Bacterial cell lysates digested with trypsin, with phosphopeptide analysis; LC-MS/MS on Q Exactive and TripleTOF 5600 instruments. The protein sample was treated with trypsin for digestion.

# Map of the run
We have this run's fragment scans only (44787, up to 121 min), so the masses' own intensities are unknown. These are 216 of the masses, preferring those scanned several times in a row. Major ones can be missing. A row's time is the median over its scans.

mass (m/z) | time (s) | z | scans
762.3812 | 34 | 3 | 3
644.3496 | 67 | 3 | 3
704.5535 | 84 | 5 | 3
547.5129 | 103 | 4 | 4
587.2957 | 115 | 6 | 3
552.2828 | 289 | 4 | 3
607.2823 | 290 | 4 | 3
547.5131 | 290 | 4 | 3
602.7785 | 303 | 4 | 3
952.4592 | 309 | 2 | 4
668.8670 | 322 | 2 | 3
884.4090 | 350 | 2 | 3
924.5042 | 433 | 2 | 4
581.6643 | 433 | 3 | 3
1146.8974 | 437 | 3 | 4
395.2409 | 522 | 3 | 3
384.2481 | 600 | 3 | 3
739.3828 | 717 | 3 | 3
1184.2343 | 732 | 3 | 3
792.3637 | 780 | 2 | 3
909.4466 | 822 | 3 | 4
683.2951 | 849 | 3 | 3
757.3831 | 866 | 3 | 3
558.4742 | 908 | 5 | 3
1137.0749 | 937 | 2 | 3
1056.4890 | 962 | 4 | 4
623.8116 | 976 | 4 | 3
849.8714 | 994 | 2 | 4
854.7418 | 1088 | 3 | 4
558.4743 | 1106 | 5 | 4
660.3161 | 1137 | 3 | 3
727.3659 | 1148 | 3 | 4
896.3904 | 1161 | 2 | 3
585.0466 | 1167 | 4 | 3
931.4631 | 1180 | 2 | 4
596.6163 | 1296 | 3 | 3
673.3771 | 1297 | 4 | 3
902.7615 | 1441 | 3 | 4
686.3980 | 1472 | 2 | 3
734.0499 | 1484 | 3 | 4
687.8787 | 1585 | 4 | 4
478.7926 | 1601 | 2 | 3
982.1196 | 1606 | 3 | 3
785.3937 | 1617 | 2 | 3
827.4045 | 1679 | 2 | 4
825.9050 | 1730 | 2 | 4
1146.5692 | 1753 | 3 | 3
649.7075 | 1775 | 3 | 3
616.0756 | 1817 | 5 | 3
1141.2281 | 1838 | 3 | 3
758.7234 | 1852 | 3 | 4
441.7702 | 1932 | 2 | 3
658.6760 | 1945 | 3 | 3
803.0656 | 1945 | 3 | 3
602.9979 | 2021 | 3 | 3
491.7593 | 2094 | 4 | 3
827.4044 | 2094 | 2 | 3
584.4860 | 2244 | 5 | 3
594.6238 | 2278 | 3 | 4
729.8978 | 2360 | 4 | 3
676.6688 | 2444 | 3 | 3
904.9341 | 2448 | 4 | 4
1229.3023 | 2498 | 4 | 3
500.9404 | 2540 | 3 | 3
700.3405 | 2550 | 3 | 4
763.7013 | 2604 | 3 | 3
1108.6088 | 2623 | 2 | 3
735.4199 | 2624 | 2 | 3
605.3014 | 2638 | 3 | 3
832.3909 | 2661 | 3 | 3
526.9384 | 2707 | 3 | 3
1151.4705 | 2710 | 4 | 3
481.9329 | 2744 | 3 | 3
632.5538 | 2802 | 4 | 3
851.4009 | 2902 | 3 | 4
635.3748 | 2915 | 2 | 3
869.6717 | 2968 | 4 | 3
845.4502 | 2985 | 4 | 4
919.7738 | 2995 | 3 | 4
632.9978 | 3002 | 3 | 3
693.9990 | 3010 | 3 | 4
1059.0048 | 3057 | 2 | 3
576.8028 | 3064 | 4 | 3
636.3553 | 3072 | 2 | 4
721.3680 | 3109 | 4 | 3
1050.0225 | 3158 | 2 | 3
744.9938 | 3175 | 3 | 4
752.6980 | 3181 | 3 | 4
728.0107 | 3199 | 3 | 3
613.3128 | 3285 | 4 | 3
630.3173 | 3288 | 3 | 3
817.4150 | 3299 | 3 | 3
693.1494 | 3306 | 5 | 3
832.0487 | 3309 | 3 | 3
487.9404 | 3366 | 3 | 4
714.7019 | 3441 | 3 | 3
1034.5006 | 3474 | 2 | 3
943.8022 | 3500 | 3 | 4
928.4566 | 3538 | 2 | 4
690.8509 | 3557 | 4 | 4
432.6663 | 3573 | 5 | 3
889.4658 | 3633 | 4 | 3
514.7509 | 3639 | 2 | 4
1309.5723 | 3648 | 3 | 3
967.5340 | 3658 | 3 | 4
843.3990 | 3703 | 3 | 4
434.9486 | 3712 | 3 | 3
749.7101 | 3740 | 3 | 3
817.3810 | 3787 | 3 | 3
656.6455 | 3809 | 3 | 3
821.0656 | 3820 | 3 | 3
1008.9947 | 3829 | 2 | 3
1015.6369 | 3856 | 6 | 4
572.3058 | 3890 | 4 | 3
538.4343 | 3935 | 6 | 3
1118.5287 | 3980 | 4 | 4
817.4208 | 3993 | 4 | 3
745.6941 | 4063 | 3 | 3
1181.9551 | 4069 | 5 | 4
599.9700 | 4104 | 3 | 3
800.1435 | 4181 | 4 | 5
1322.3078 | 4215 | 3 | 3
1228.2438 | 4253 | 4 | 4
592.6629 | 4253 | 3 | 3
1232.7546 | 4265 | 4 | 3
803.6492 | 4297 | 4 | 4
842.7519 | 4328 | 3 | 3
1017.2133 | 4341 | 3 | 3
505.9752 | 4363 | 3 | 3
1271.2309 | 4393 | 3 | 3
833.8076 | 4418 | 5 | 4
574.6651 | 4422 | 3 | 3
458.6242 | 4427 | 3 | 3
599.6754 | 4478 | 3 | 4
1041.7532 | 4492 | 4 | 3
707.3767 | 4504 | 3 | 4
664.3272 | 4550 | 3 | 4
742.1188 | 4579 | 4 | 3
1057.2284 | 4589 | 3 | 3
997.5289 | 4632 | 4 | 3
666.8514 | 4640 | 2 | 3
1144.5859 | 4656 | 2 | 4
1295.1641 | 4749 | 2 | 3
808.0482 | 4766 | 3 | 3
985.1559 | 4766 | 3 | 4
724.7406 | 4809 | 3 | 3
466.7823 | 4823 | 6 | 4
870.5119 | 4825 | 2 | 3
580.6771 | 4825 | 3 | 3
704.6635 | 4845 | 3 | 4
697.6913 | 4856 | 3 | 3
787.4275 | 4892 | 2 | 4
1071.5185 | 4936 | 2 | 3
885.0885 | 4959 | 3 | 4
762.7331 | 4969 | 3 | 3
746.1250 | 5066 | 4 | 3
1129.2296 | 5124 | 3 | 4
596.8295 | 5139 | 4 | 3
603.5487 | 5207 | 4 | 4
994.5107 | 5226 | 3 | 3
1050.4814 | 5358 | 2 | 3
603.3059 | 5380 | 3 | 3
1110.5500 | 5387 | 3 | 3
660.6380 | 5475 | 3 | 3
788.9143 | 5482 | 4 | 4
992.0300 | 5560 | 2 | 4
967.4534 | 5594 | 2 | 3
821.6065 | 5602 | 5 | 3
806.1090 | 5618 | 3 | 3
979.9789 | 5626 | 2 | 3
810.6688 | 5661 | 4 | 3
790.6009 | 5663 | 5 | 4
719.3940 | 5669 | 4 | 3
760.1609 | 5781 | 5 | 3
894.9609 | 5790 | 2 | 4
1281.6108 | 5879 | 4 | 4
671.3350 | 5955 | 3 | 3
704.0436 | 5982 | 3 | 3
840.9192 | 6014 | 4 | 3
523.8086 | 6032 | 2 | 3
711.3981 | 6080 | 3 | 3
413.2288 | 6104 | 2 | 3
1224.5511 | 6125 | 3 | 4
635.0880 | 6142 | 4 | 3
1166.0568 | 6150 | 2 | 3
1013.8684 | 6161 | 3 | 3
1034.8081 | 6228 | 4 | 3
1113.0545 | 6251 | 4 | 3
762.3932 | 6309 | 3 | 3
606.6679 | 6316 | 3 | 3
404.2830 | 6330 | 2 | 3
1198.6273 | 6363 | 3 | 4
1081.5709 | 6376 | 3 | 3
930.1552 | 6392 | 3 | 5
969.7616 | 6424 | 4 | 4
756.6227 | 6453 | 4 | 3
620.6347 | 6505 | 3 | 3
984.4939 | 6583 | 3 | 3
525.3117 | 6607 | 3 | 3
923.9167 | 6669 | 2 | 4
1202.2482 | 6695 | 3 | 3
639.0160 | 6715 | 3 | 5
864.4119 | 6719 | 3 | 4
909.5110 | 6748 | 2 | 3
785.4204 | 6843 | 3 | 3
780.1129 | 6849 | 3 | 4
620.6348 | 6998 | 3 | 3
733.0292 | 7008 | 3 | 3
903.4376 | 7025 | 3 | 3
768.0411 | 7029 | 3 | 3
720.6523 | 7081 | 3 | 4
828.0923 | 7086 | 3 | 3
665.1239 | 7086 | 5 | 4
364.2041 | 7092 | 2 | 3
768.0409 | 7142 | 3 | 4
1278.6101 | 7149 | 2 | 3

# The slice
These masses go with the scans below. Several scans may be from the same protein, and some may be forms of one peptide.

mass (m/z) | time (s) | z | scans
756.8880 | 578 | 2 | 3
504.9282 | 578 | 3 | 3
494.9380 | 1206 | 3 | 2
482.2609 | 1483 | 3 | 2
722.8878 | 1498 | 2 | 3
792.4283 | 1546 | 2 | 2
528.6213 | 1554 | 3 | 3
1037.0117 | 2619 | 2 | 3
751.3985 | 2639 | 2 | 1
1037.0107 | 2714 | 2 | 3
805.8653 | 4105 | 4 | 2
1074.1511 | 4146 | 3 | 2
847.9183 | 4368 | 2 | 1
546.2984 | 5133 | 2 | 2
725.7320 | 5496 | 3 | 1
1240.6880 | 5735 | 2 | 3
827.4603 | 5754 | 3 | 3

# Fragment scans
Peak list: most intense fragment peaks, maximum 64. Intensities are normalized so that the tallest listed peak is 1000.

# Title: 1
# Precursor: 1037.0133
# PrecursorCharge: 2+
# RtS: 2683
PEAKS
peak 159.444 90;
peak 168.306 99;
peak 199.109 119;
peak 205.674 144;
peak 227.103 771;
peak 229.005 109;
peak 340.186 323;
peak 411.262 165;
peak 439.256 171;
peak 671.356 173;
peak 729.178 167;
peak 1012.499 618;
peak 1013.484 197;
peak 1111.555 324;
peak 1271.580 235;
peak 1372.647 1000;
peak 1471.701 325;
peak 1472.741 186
Leading candidate: VYPELVTC[+57.0215]VYSGTAMLNR (90%)
Source protein: Hydantoinase/oxoprolinase family protein (HGK51_03390, A0ABD7CCN3)
Peaks accounted for:
| m/z | ion |
|---|---|
| 199.109 | int PE-CO |
| 227.103 | int PE |
| 340.186 | int PEL |
| 439.256 | int PELV |
| 1012.499 | y9 |
| 1111.555 | y10 |
| 1271.580 | y11 |
| 1372.647 | y12 |
| 1471.701 | y13 |

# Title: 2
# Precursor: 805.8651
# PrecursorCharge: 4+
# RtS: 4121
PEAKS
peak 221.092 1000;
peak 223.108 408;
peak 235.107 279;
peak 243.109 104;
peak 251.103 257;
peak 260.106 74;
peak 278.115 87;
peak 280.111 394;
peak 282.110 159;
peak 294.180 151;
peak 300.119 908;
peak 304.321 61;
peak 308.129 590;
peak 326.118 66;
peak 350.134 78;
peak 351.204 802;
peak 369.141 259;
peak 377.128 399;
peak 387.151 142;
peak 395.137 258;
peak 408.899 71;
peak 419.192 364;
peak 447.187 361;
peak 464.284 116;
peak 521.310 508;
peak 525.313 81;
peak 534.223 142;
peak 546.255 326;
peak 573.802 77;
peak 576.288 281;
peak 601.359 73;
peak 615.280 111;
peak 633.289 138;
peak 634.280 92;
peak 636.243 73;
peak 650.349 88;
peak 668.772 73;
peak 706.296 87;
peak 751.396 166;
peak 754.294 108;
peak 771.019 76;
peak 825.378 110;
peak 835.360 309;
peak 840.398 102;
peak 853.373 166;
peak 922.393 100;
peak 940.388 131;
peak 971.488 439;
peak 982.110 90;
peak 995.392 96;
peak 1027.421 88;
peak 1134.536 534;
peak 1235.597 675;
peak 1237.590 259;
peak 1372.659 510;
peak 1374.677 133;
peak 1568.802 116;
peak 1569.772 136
Leading candidate: GYSPSDFVC[+57.0215]FSYGGAGPVHTYGYTEGLGFK (99%)
Source protein: Hydantoinase/oxoprolinase family protein (HGK51_03390, A0ABD7CCN3)
Peaks accounted for:
| m/z | ion |
|---|---|
| 221.092 | b2 |
| 223.108 | int YS-CO |
| 235.107 | int FS |
| 243.109 | int GGAG |
| 251.103 | int YS |
| 260.106 | int VC[+57.0215] |
| 278.115 | int YGG |
| 282.110 | int PSD-H2O |
| 294.180 | y2 |
| 300.119 | int PSD |
| 308.129 | b3 |
| 350.134 | int SDF |
| 351.204 | y3 |
| 377.128 | int C[+57.0215]FS-H2O |
| 387.151 | int SPSD |
| 395.137 | int C[+57.0215]FS |
| 447.187 | int PSDF |
| 464.284 | y4 |
| 521.310 | y5 |
| 546.255 | int PSDFV |
| 650.349 | y6 |
| 706.296 | int PSDFVC[+57.0215] |
| 751.396 | y7 |
| 754.294 | b7 |
| 825.378 | a8 |
| 835.360 | b8-H2O |
| 840.398 | y16-NH3++ |
| 853.373 | b8 |
| 971.488 | y9 |
| 995.392 | b9-H2O |
| 1134.536 | y10 |
| 1235.597 | y11 |
| 1372.659 | y12 |
| 1568.802 | y14 |

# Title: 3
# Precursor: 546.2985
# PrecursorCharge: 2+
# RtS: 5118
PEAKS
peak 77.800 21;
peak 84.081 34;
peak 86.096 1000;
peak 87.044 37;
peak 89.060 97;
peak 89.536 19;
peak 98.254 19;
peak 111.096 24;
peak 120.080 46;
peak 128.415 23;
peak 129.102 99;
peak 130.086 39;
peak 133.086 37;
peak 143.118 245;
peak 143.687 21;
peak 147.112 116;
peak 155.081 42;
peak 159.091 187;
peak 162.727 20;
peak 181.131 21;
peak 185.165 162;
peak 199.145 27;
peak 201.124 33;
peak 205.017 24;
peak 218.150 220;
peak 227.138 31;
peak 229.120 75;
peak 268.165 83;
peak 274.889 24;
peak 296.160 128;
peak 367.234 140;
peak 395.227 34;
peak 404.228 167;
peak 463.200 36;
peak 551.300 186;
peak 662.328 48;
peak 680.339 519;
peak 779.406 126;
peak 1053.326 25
Leading candidate: QALVEFWAK (99%)
Source protein: Putative peptidyl-prolyl cis-trans isomerase jhp_0161 (jhp_0161, Q9ZMQ7) (or a close relative)
Peaks accounted for:
| m/z | ion |
|---|---|
| 84.081 | imm K-NH3 |
| 86.096 | imm L/I |
| 120.080 | imm F |
| 129.102 | y1-H2O |
| 130.086 | y1-NH3 |
| 147.112 | y1 |
| 159.091 | imm W |
| 201.124 | y2-NH3 |
| 218.150 | y2 |
| 229.120 | int VE |
| 296.160 | b3-NH3 |
| 395.227 | b4-NH3 |
| 404.228 | y3 |
| 463.200 | int EFW |
| 551.300 | y4 |
| 662.328 | y5-H2O |
| 680.339 | y5 |
| 779.406 | y6 |

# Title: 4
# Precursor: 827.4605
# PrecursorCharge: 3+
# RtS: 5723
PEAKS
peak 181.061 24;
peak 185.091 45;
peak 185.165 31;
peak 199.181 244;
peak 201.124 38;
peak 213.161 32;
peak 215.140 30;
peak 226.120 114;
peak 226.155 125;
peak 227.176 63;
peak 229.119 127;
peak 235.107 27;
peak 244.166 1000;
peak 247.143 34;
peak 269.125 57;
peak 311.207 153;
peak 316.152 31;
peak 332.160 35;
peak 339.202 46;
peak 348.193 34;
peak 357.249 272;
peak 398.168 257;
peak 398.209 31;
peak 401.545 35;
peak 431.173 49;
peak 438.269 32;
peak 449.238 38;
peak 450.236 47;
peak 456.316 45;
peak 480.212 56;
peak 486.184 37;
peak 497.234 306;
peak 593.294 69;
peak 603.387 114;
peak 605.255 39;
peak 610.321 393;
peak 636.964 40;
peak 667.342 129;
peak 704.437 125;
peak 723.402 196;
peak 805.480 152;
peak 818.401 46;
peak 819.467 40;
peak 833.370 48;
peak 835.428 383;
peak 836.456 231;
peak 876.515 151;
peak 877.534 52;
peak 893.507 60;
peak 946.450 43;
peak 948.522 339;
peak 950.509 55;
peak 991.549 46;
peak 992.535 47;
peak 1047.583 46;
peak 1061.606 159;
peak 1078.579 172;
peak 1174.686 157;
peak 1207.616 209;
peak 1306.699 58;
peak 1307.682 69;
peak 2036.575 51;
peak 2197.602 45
Leading candidate: LLPGNEVIGPAIVESDATTFVIPK (99%)
Source protein: Hydantoinase/oxoprolinase family protein (HGK51_03390, A0ABD7CCN3)
Peaks accounted for:
| m/z | ion |
|---|---|
| 185.165 | int VI-CO |
| 199.181 | a2 |
| 201.124 | int EV-CO |
| 213.161 | int VI |
| 226.120 | int GPA |
| 226.155 | y2-H2O |
| 227.176 | b2 |
| 229.119 | int EV |
| 244.166 | y2 |
| 247.143 | int FV |
| 269.125 | int PGN |
| 316.152 | int VES |
| 339.202 | int IGPA |
| 348.193 | int TFV |
| 357.249 | y3 |
| 398.168 | int PGNE |
| 431.173 | int VESD |
| 449.238 | int TTFV |
| 456.316 | y4 |
| 497.234 | int PGNEV |
| 603.387 | y5 |
| 610.321 | int PGNEVI |
| 704.437 | y6 |
| 723.402 | b7 |
| 805.480 | y7 |
| 819.467 | b8-NH3 |
| 876.515 | y8 |
| 877.534 | y8 isotope |
| 893.507 | b9 |
| 991.549 | y9 |
| 1061.606 | b11 |
| 1078.579 | y10 |
| 1174.686 | b12 |
| 1207.616 | y11 |
| 1306.699 | y12 |
| 1307.682 | y12 isotope |

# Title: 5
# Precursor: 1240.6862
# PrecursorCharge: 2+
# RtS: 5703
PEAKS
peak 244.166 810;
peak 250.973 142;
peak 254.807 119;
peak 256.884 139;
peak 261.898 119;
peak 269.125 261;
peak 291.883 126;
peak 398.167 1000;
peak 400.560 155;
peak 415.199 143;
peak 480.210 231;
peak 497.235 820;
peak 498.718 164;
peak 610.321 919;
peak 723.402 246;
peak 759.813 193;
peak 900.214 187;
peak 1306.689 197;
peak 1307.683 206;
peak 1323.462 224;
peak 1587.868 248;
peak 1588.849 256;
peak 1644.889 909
Leading candidate: LLPGNEVIGPAIVEADSTTFVIPK (35%); or LLPGNEVIGPAIVESDATTFVIPK (30%); or LLPGNEVIGPAIIESDATTFVVPK (25%)
Different peptides fit this precursor.
Source protein: a variant or close relative of Hydantoinase/oxoprolinase family protein (HGK51_03390, A0ABD7CCN3), if the peptide is right
Peaks accounted for (first sequence):
| m/z | ion |
|---|---|
| 244.166 | y2 |
| 269.125 | int PGN |
| 398.167 | int PGNE |
| 497.235 | int PGNEV |
| 610.321 | int PGNEVI |
| 723.402 | b7 |
| 1306.689 | y12 |
| 1307.683 | y12 isotope |
| 1587.868 | y15 |
| 1588.849 | b16 |
| 1644.889 | y16 |

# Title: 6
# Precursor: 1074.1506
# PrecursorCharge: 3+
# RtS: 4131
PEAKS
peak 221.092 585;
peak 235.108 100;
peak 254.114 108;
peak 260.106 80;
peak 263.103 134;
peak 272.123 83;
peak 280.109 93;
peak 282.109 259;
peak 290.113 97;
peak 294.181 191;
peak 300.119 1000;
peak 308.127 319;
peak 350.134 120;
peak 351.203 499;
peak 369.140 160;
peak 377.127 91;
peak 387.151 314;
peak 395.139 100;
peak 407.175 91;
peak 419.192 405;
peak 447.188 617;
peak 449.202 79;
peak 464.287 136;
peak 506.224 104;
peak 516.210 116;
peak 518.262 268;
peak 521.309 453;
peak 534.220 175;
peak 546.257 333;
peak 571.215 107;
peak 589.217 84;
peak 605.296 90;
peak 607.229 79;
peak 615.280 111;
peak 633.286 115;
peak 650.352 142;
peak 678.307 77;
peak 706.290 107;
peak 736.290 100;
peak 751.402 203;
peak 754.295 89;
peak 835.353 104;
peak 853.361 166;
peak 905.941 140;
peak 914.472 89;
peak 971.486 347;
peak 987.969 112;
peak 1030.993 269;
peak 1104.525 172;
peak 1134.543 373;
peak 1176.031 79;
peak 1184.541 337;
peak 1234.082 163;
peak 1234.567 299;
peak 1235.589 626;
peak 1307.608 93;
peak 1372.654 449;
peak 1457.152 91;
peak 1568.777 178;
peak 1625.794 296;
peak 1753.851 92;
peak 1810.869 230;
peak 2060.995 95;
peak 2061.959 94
The same neutral mass as scan 2, at another charge and at about the same time. Shared peaks include scan 2's y5, y6, y7, y9, y10, y11, y12 and y14.
Leading candidate: GYSPSDFVC[+57.0215]FSYGGAGPVHTYGYTEGLGFK (99%)
Source protein: Hydantoinase/oxoprolinase family protein (HGK51_03390, A0ABD7CCN3)
Peaks accounted for:
| m/z | ion |
|---|---|
| 221.092 | b2 |
| 235.108 | int FS |
| 254.114 | int SPS-H2O |
| 260.106 | int VC[+57.0215] |
| 263.103 | int DF |
| 272.123 | int SPS |
| 282.109 | int PSD-H2O |
| 290.113 | b3-H2O |
| 294.181 | y2 |
| 300.119 | int PSD |
| 308.127 | b3 |
| 350.134 | int SDF |
| 351.203 | y3 |
| 377.127 | int C[+57.0215]FS-H2O |
| 387.151 | int SPSD |
| 395.139 | int C[+57.0215]FS |
| 407.175 | int FVC[+57.0215] |
| 447.188 | int PSDF |
| 449.202 | int SDFV |
| 464.287 | y4 |
| 521.309 | y5 |
| 546.257 | int PSDFV |
| 589.217 | b6-H2O |
| 607.229 | b6 |
| 650.352 | y6 |
| 678.307 | y12-NH3++ |
| 706.290 | int PSDFVC[+57.0215] |
| 736.290 | b7-H2O |
| 751.402 | y7 |
| 754.295 | b7 |
| 835.353 | b8-H2O |
| 853.361 | b8 |
| 905.941 | y18++ |
| 914.472 | y8 |
| 971.486 | y9 |
| 1030.993 | y20++ |
| 1104.525 | y21++ |
| 1134.543 | y10 |
| 1176.031 | y22-NH3++ |
| 1184.541 | y22++ |
| 1234.082 | y23++ |
| 1234.567 | y23++ isotope |
| 1235.589 | y11 |
| 1307.608 | y24++ |
| 1372.654 | y12 |
| 1457.152 | y27++ |
| 1568.777 | y14 |
| 1625.794 | y15 |
| 1753.851 | y17 |
| 1810.869 | y18 |
| 2060.995 | y20 |

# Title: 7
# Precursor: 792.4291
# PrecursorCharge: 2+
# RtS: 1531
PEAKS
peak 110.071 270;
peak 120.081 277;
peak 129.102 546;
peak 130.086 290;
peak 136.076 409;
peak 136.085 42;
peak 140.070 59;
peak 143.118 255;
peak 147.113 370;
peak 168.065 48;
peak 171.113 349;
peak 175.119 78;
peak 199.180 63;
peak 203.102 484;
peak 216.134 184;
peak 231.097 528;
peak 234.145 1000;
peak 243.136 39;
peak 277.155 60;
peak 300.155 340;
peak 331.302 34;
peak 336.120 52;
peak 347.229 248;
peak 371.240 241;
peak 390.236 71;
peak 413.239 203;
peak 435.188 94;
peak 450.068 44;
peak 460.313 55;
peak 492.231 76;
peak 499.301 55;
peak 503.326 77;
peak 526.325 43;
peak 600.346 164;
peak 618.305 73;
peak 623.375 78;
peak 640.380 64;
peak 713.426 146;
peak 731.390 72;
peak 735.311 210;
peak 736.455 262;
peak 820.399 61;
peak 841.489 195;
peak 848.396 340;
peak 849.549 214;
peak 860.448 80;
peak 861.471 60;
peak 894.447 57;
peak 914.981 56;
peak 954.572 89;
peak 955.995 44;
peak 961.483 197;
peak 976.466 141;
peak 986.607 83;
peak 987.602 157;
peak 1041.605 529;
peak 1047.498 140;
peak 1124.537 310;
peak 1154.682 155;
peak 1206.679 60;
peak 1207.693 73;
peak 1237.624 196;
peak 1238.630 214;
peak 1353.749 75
Leading candidate: TEFGYHIIYLISK (99%)
Source protein: Putative peptidyl-prolyl cis-trans isomerase jhp_0161 (jhp_0161, Q9ZMQ7) (or a close relative)
Peaks accounted for:
| m/z | ion |
|---|---|
| 110.071 | imm H |
| 120.081 | imm F |
| 129.102 | y1-H2O |
| 130.086 | y1-NH3 |
| 136.076 | imm Y |
| 147.113 | y1 |
| 203.102 | a2 |
| 216.134 | y2-H2O |
| 231.097 | b2 |
| 234.145 | y2 |
| 277.155 | int IY |
| 347.229 | y3 |
| 390.236 | int IIY |
| 435.188 | b4 |
| 460.313 | y4 |
| 503.326 | int IIYL |
| 623.375 | y5 |
| 735.311 | b6 |
| 736.455 | y6 |
| 820.399 | a7 |
| 848.396 | b7 |
| 849.549 | y7 |
| 961.483 | b8 |
| 986.607 | y8 |
| 1124.537 | b9 |
| 1206.679 | y10 |
| 1207.693 | y10 isotope |
| 1237.624 | b10 |
| 1238.630 | b10 isotope |
| 1353.749 | y11 |

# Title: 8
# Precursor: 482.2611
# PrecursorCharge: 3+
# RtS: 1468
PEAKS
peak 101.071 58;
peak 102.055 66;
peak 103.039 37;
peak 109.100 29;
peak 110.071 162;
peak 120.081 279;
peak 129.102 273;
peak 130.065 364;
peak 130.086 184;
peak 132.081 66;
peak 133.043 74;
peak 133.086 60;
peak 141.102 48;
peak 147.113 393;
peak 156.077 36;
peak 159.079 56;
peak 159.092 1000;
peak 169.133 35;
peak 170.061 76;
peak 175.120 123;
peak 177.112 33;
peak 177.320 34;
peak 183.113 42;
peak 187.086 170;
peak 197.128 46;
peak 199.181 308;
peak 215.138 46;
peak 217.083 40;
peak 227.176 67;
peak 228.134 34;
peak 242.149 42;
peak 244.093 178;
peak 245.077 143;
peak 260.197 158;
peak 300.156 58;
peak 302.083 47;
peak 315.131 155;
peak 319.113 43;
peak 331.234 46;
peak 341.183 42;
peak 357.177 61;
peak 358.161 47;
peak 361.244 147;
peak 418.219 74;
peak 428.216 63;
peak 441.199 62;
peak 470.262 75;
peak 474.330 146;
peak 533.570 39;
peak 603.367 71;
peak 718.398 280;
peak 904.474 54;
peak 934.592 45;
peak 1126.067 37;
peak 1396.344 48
Leading candidate: IIQDAWDELTLK (99%)
Source protein: Hydantoinase/oxoprolinase family protein (HGK51_03390, A0ABD7CCN3)
Peaks accounted for:
| m/z | ion |
|---|---|
| 101.071 | imm Q |
| 102.055 | imm E |
| 129.102 | y1-H2O |
| 130.086 | y1-NH3 |
| 147.113 | y1 |
| 159.092 | imm W |
| 197.128 | int LT-H2O |
| 199.181 | a2 |
| 215.138 | int LT |
| 217.083 | int DE-CO |
| 227.176 | b2 |
| 242.149 | int IQ |
| 244.093 | int QD |
| 245.077 | int DE |
| 260.197 | y2 |
| 315.131 | int QDA |
| 357.177 | int IQD |
| 358.161 | int DEL |
| 361.244 | y3 |
| 428.216 | int IQDA |
| 470.262 | b4 |
| 474.330 | y4 |
| 603.367 | y5 |
| 718.398 | y6 |
| 904.474 | y7 |

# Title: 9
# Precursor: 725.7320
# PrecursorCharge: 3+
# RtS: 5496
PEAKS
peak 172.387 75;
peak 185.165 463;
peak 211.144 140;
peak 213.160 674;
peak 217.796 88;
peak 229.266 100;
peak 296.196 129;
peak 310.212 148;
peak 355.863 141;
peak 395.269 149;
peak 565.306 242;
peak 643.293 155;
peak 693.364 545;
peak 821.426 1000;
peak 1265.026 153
Leading candidate: LVLSLPLVAM[+15.9949]DSVGAGAGSFVR (60%); or anything else (40%)
Source protein: Hydantoinase/oxoprolinase family protein (HGK51_03390, A0ABD7CCN3), if the peptide is right
Peaks accounted for:
| m/z | ion |
|---|---|
| 185.165 | a2 |
| 211.144 | int LP |
| 213.160 | b2 |
| 310.212 | int PLV |
| 395.269 | b4-H2O |
| 565.306 | y5 |
| 693.364 | y7 |
| 821.426 | y9 |

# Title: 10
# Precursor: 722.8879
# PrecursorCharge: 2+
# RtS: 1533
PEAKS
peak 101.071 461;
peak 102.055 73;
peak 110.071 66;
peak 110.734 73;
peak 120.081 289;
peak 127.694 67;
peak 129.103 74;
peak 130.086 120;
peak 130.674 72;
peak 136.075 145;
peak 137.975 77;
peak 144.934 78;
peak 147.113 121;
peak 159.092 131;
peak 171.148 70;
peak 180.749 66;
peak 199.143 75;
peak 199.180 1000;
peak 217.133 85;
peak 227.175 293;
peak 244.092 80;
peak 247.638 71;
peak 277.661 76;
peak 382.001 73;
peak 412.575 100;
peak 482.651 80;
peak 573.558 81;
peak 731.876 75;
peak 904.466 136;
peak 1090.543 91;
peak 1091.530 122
The same neutral mass as scan 8, in a different charge state. The peaks in common include that scan's b2, y1 and y7.
Leading candidate: IIQDAWDELTLK (90%)
Source protein: Hydantoinase/oxoprolinase family protein (HGK51_03390, A0ABD7CCN3)
Peaks accounted for:
| m/z | ion |
|---|---|
| 101.071 | imm Q |
| 102.055 | imm E |
| 129.103 | y1-H2O |
| 130.086 | y1-NH3 |
| 147.113 | y1 |
| 159.092 | imm W |
| 199.180 | a2 |
| 227.175 | b2 |
| 244.092 | int QD |
| 904.466 | y7 |
| 1090.543 | y9 |
| 1091.530 | y9 isotope |

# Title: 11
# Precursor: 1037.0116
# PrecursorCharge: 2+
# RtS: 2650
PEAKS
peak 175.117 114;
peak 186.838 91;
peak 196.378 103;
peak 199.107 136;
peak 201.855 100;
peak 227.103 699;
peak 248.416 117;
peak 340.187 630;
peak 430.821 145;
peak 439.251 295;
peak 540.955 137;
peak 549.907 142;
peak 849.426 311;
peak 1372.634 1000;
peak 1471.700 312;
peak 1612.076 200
Leading candidate: VYPELVTC[+57.0215]VYSGTAMLNR (60%); or anything else (40%)
Source protein: Hydantoinase/oxoprolinase family protein (HGK51_03390, A0ABD7CCN3), if the peptide is right
Peaks accounted for:
| m/z | ion |
|---|---|
| 175.117 | y1 |
| 340.187 | int PEL |
| 439.251 | int PELV |
| 849.426 | y8 |
| 1372.634 | y12 |
| 1471.700 | y13 |

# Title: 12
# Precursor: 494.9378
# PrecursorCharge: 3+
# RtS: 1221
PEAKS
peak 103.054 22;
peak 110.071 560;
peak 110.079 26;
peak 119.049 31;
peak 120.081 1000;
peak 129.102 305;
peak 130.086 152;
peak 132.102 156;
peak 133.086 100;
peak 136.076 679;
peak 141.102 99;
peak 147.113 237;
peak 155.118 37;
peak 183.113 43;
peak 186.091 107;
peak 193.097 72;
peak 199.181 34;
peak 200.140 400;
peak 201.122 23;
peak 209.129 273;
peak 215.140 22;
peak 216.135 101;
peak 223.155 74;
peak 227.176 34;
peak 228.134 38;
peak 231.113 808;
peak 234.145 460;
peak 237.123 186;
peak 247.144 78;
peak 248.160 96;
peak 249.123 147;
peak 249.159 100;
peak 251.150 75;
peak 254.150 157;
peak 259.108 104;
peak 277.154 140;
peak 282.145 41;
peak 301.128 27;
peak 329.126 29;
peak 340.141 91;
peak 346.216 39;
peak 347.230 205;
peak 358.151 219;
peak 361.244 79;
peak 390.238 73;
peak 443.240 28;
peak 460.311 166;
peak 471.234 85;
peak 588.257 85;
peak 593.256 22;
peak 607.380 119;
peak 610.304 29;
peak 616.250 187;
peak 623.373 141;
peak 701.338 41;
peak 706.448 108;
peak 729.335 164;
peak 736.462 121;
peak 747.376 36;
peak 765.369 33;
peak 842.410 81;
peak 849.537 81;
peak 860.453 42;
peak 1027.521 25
Relative to scan 7, this peptide measures about 101.05 Da lighter. Recurring here: scan 7's y1, y2, y3, y4, y5, y6 and y7.
Leading candidate: EFGYHIIYLISK (99%)
Source protein: Putative peptidyl-prolyl cis-trans isomerase jhp_0161 (jhp_0161, Q9ZMQ7) (or a close relative)
Peaks accounted for:
| m/z | ion |
|---|---|
| 110.071 | imm H |
| 120.081 | imm F |
| 129.102 | y1-H2O |
| 130.086 | y1-NH3 |
| 136.076 | imm Y |
| 147.113 | y1 |
| 183.113 | int IS-H2O |
| 199.181 | int II-CO |
| 201.122 | int IS |
| 216.135 | y2-H2O |
| 223.155 | int HI-CO |
| 227.176 | int II |
| 234.145 | y2 |
| 249.123 | a2 |
| 249.159 | int IY-CO |
| 251.150 | int HI |
| 259.108 | b2-H2O |
| 277.154 | int IY |
| 301.128 | int YH |
| 347.230 | y3 |
| 358.151 | int GYH |
| 390.238 | int IIY |
| 460.311 | y4 |
| 471.234 | int GYHI |
| 616.250 | b5-H2O |
| 623.373 | y5 |
| 729.335 | b6-H2O |
| 736.462 | y6 |
| 842.410 | b7-H2O |
| 849.537 | y7 |

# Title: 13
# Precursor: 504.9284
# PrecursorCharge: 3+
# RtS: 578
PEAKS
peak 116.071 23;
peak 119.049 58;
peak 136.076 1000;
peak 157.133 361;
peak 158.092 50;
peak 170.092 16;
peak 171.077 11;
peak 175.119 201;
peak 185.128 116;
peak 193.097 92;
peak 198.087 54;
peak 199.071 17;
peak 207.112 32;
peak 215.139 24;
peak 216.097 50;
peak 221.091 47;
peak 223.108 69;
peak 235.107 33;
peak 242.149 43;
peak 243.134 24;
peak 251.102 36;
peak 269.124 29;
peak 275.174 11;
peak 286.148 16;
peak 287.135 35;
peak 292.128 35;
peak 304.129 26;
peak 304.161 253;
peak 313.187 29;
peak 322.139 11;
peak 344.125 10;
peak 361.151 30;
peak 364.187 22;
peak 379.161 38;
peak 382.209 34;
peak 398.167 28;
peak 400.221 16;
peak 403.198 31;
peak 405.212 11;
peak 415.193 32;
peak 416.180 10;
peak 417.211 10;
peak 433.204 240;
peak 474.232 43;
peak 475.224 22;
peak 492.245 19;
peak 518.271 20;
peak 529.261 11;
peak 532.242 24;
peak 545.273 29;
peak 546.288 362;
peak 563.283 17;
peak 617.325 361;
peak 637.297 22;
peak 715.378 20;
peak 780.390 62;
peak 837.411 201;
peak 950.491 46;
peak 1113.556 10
Leading candidate: ALQSYLGYALEER (99%)
Source protein: Hydantoinase/oxoprolinase family protein (HGK51_03390, A0ABD7CCN3)
Peaks accounted for:
| m/z | ion |
|---|---|
| 136.076 | imm Y |
| 157.133 | a2 |
| 158.092 | y1-NH3 |
| 175.119 | y1 |
| 185.128 | b2 |
| 193.097 | int GY-CO |
| 198.087 | int QS-H2O |
| 207.112 | int YA-CO |
| 215.139 | int LE-CO |
| 216.097 | int QS |
| 221.091 | int GY |
| 223.108 | int SY-CO |
| 235.107 | int YA |
| 242.149 | int LQ |
| 243.134 | int LE |
| 251.102 | int SY |
| 286.148 | y2-H2O |
| 287.135 | y2-NH3 |
| 292.128 | int GYA |
| 304.161 | y2 |
| 313.187 | b3 |
| 361.151 | int QSY-H2O |
| 364.187 | int SYL |
| 379.161 | int QSY |
| 382.209 | b4-H2O |
| 400.221 | b4 |
| 405.212 | int LGYA |
| 415.193 | y3-H2O |
| 416.180 | y3-NH3 |
| 433.204 | y3 |
| 492.245 | int LQSY |
| 529.261 | y4-NH3 |
| 545.273 | b5-H2O |
| 546.288 | y4 |
| 563.283 | b5 |
| 617.325 | y5 |
| 715.378 | b7-H2O |
| 780.390 | y6 |
| 837.411 | y7 |
| 950.491 | y8 |
| 1113.556 | y9 |

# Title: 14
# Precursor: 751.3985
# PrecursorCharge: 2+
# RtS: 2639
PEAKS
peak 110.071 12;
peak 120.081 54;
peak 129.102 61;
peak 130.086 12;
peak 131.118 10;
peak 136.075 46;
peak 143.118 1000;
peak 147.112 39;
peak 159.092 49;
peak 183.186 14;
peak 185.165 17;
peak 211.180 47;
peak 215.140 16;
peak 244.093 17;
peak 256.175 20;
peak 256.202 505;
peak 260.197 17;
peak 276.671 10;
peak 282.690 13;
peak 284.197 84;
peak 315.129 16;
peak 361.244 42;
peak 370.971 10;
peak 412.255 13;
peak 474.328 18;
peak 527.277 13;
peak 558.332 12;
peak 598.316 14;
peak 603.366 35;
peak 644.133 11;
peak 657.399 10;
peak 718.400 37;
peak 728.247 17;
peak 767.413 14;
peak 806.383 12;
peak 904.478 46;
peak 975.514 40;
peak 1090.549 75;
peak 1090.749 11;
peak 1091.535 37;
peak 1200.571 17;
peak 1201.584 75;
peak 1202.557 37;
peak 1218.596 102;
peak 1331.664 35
Against scan 8, the neutral mass is about 57.02 Da heavier. Recurring here: that scan's y1, y2, y3, y4, y5, y6 and y7. Shifted by that mass: that scan's b2 to 284.197, b4 to 527.277.
Leading candidate: [+57.0215]-IIQDAWDELTLK (70%); or anything else (30%)
Source protein: Hydantoinase/oxoprolinase family protein (HGK51_03390, A0ABD7CCN3), if the peptide is right
Peaks accounted for:
| m/z | ion |
|---|---|
| 129.102 | y1-H2O |
| 130.086 | y1-NH3 |
| 143.118 | a1 |
| 147.112 | y1 |
| 159.092 | imm W |
| 215.140 | int LT |
| 244.093 | int QD |
| 256.202 | a2 |
| 260.197 | y2 |
| 284.197 | b2 |
| 315.129 | int QDA |
| 361.244 | y3 |
| 412.255 | b3 |
| 474.328 | y4 |
| 527.277 | b4 |
| 598.316 | b5 |
| 603.366 | y5 |
| 718.400 | y6 |
| 904.478 | y7 |
| 975.514 | y8 |
| 1090.549 | y9 |
| 1091.535 | y9 isotope |
| 1201.584 | y10-NH3 |
| 1218.596 | y10 |

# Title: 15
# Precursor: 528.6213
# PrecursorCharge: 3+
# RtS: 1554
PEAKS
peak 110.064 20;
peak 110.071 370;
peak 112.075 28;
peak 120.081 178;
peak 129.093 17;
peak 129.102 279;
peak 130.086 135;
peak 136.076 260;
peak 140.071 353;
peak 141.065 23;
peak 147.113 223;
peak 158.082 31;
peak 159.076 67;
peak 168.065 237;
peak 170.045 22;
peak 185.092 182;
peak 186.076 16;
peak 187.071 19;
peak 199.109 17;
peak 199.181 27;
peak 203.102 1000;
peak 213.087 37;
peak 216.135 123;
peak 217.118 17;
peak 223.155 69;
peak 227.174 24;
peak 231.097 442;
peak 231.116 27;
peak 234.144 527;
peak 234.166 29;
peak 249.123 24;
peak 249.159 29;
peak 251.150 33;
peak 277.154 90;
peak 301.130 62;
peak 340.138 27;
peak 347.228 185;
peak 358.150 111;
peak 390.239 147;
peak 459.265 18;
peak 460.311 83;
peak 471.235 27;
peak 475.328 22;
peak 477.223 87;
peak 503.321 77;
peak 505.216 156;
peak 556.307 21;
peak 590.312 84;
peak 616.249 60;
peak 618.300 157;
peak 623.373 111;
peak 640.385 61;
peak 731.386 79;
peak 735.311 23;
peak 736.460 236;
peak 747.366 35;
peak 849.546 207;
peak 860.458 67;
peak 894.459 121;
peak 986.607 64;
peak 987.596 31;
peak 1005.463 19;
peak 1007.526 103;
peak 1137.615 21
Same neutral mass as scan 7, at another charge and at about the same time. Shared peaks include scan 7's y1, y2, y3, y4, y5, y6, y7 and y8.
Leading candidate: TEFGYHIIYLISK (99%)
Source protein: Putative peptidyl-prolyl cis-trans isomerase jhp_0161 (jhp_0161, Q9ZMQ7) (or a close relative)
Peaks accounted for:
| m/z | ion |
|---|---|
| 110.071 | imm H |
| 120.081 | imm F |
| 129.102 | y1-H2O |
| 130.086 | y1-NH3 |
| 136.076 | imm Y |
| 147.113 | y1 |
| 199.181 | int II-CO |
| 203.102 | a2 |
| 213.087 | b2-H2O |
| 216.135 | y2-H2O |
| 217.118 | y2-NH3 |
| 223.155 | int HI-CO |
| 227.174 | int II |
| 231.097 | b2 |
| 234.144 | y2 |
| 249.159 | int IY-CO |
| 251.150 | int HI |
| 277.154 | int IY |
| 301.130 | int YH |
| 347.228 | y3 |
| 358.150 | int GYH |
| 390.239 | int IIY |
| 460.311 | y4 |
| 471.235 | int GYHI |
| 503.321 | int IIYL |
| 505.216 | int FGYH |
| 623.373 | y5 |
| 735.311 | b6 |
| 736.460 | y6 |
| 849.546 | y7 |
| 986.607 | y8 |
| 987.596 | y8 isotope |

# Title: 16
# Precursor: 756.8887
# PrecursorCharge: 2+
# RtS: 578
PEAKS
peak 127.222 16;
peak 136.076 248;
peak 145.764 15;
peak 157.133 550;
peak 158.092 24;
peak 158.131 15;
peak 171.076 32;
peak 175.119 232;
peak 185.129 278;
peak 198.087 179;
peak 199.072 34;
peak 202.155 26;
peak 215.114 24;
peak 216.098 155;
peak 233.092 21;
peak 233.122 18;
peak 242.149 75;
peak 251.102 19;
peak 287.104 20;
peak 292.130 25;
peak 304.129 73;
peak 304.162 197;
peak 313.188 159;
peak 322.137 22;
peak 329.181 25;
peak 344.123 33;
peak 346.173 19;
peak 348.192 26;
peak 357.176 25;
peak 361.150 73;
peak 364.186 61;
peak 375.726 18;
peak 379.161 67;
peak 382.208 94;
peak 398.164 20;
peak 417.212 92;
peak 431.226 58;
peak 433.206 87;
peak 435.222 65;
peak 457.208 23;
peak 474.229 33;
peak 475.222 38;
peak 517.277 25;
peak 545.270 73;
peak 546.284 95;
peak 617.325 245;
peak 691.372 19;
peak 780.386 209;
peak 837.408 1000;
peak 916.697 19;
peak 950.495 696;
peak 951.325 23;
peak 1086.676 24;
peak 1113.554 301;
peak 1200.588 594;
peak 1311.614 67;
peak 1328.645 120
Same neutral mass as scan 13, at another charge and at about the same time. Shared peaks include scan 13's y2, y3, y4, y5, y6, y7, y8 and y9.
Leading candidate: ALQSYLGYALEER (99%)
Source protein: Hydantoinase/oxoprolinase family protein (HGK51_03390, A0ABD7CCN3)
Peaks accounted for:
| m/z | ion |
|---|---|
| 136.076 | imm Y |
| 157.133 | a2 |
| 158.092 | y1-NH3 |
| 175.119 | y1 |
| 185.129 | b2 |
| 198.087 | int QS-H2O |
| 216.098 | int QS |
| 233.092 | int SY-H2O |
| 242.149 | int LQ |
| 251.102 | int SY |
| 292.130 | int GYA |
| 304.162 | y2 |
| 313.188 | b3 |
| 329.181 | int LQS |
| 346.173 | int SYL-H2O |
| 348.192 | int YAL |
| 361.150 | int QSY-H2O |
| 364.186 | int SYL |
| 379.161 | int QSY |
| 382.208 | b4-H2O |
| 433.206 | y3 |
| 545.270 | b5-H2O |
| 546.284 | y4 |
| 617.325 | y5 |
| 780.386 | y6 |
| 837.408 | y7 |
| 950.495 | y8 |
| 1113.554 | y9 |
| 1200.588 | y10 |
| 1311.614 | y11-NH3 |
| 1328.645 | y11 |

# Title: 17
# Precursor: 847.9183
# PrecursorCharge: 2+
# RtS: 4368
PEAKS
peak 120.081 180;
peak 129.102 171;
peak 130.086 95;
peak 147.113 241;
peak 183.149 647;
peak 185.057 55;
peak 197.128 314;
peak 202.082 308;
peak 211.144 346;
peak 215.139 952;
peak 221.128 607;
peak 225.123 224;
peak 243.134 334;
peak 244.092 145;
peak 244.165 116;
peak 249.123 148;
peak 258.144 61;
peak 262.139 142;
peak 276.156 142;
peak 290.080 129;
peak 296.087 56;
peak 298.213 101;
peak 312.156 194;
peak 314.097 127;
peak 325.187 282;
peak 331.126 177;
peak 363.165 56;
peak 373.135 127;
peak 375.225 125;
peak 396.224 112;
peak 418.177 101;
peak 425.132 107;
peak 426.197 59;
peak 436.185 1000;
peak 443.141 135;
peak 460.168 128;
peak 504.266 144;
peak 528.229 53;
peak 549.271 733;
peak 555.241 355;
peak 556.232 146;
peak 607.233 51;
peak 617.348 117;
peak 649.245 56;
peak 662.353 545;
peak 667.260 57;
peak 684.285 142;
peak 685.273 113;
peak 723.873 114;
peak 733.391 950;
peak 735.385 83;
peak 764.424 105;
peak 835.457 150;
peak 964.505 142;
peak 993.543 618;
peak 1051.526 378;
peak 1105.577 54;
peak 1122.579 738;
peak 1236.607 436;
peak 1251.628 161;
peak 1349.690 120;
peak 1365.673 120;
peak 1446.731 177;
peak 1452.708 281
Leading candidate: ELSNEEFLALLC[+57.0215]EK (99%)
Source protein: Glucose-6-phosphate 1-dehydrogenase (zwf, Q9ZKB2)
Peaks accounted for:
| m/z | ion |
|---|---|
| 120.081 | imm F |
| 129.102 | y1-H2O |
| 130.086 | y1-NH3 |
| 147.113 | y1 |
| 202.082 | int SN |
| 215.139 | a2 |
| 225.123 | b2-H2O |
| 243.134 | b2 |
| 244.092 | int NE |
| 258.144 | y2-H2O |
| 276.156 | y2 |
| 290.080 | int C[+57.0215]E |
| 298.213 | int LAL |
| 312.156 | b3-H2O |
| 331.126 | int SNE |
| 373.135 | int NEE |
| 418.177 | y3-H2O |
| 426.197 | b4-H2O |
| 436.185 | y3 |
| 460.168 | int SNEE |
| 549.271 | y4 |
| 555.241 | b5-H2O |
| 662.353 | y5 |
| 684.285 | b6-H2O |
| 685.273 | b6-NH3 |
| 733.391 | y6 |
| 993.543 | y8 |
| 1122.579 | y9 |
| 1251.628 | y10 |
| 1365.673 | y11 |
| 1452.708 | y12 |

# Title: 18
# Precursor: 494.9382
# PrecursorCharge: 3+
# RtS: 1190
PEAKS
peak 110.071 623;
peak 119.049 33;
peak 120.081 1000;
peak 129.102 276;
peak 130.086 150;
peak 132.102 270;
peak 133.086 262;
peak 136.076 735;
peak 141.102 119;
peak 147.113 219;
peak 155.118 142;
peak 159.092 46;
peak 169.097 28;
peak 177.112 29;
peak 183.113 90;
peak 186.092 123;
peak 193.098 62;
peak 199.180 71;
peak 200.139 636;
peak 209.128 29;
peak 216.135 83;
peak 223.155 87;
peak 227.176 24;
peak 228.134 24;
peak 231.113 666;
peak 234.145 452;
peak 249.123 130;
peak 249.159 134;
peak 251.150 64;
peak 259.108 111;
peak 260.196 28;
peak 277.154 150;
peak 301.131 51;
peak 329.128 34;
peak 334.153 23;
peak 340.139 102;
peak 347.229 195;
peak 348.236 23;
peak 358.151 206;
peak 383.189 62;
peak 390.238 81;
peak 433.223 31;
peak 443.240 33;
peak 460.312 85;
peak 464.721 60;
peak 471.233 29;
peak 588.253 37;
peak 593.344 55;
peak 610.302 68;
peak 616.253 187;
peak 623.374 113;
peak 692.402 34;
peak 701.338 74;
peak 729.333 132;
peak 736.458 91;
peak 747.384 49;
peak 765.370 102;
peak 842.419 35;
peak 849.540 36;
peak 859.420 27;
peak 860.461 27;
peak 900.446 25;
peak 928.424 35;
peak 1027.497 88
The same precursor as scan 12. Recurring here: that scan's y1, y2, y3, y4, y5, y6 and y7.
Leading candidate: EFGYHIIYLISK (99%)
Source protein: Putative peptidyl-prolyl cis-trans isomerase jhp_0161 (jhp_0161, Q9ZMQ7) (or a close relative)
Peaks accounted for:
| m/z | ion |
|---|---|
| 110.071 | imm H |
| 120.081 | imm F |
| 129.102 | y1-H2O |
| 130.086 | y1-NH3 |
| 136.076 | imm Y |
| 147.113 | y1 |
| 199.180 | int II-CO |
| 216.135 | y2-H2O |
| 223.155 | int HI-CO |
| 227.176 | int II |
| 234.145 | y2 |
| 249.123 | a2 |
| 249.159 | int IY-CO |
| 251.150 | int HI |
| 259.108 | b2-H2O |
| 277.154 | int IY |
| 301.131 | int YH |
| 347.229 | y3 |
| 348.236 | y3 isotope |
| 358.151 | int GYH |
| 390.238 | int IIY |
| 460.312 | y4 |
| 471.233 | int GYHI |
| 616.253 | b5-H2O |
| 623.374 | y5 |
| 729.333 | b6-H2O |
| 736.458 | y6 |
| 842.419 | b7-H2O |
| 849.540 | y7 |

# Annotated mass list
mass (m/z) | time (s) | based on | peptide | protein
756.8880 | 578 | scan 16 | ALQSYLGYALEER | Hydantoinase/oxoprolinase family protein (A0ABD7CCN3)
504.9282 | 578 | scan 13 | ALQSYLGYALEER | Hydantoinase/oxoprolinase family protein (A0ABD7CCN3)
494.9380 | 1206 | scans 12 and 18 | EFGYHIIYLISK | jhp_0161 (or a close relative)
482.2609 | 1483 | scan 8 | IIQDAWDELTLK | Hydantoinase/oxoprolinase family protein (A0ABD7CCN3)
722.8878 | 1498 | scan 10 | IIQDAWDELTLK | Hydantoinase/oxoprolinase family protein (A0ABD7CCN3)
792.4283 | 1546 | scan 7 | TEFGYHIIYLISK | jhp_0161 (or a close relative)
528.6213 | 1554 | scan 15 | TEFGYHIIYLISK | jhp_0161 (or a close relative)
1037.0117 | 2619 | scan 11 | VYPELVTC[+57.0215]VYSGTAMLNR (uncertain) | Hydantoinase/oxoprolinase family protein (A0ABD7CCN3), if the peptide is right
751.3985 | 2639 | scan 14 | [+57.0215]-IIQDAWDELTLK (uncertain) | Hydantoinase/oxoprolinase family protein (A0ABD7CCN3), if the peptide is right
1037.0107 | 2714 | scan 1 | VYPELVTC[+57.0215]VYSGTAMLNR | Hydantoinase/oxoprolinase family protein (A0ABD7CCN3)
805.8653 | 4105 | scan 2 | GYSPSDFVC[+57.0215]FSYGGAGPVHTYGYTEGLGFK | Hydantoinase/oxoprolinase family protein (A0ABD7CCN3)
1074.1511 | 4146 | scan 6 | GYSPSDFVC[+57.0215]FSYGGAGPVHTYGYTEGLGFK | Hydantoinase/oxoprolinase family protein (A0ABD7CCN3)
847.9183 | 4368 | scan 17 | ELSNEEFLALLC[+57.0215]EK | zwf
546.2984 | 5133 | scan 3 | QALVEFWAK | jhp_0161 (or a close relative)
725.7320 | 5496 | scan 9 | LVLSLPLVAM[+15.9949]DSVGAGAGSFVR (uncertain) | Hydantoinase/oxoprolinase family protein (A0ABD7CCN3), if the peptide is right
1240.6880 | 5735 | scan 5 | LLPGNEVIGPAIVEADSTTFVIPK (only a guess) | a variant or close relative of Hydantoinase/oxoprolinase family protein (A0ABD7CCN3), if the peptide is right
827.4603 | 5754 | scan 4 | LLPGNEVIGPAIVESDATTFVIPK | Hydantoinase/oxoprolinase family protein (A0ABD7CCN3)

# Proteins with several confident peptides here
- Scans 1, 2, 4, 6, 8, 10, 13 and 16: 5 peptides of Hydantoinase/oxoprolinase family protein (HGK51_03390, A0ABD7CCN3). These scans cover residues 63-80, 106-118, 455-484, 532-543 and 672-695 of its 713 residues. Scans 5, 9, 11 and 14 may belong here too.
- Scans 3, 7, 12, 15 and 18: 3 peptides of Putative peptidyl-prolyl cis-trans isomerase jhp_0161 (jhp_0161, Q9ZMQ7). These scans cover residues 116-124 and 242-254 of its 299 residues. Each could also come from a close relative.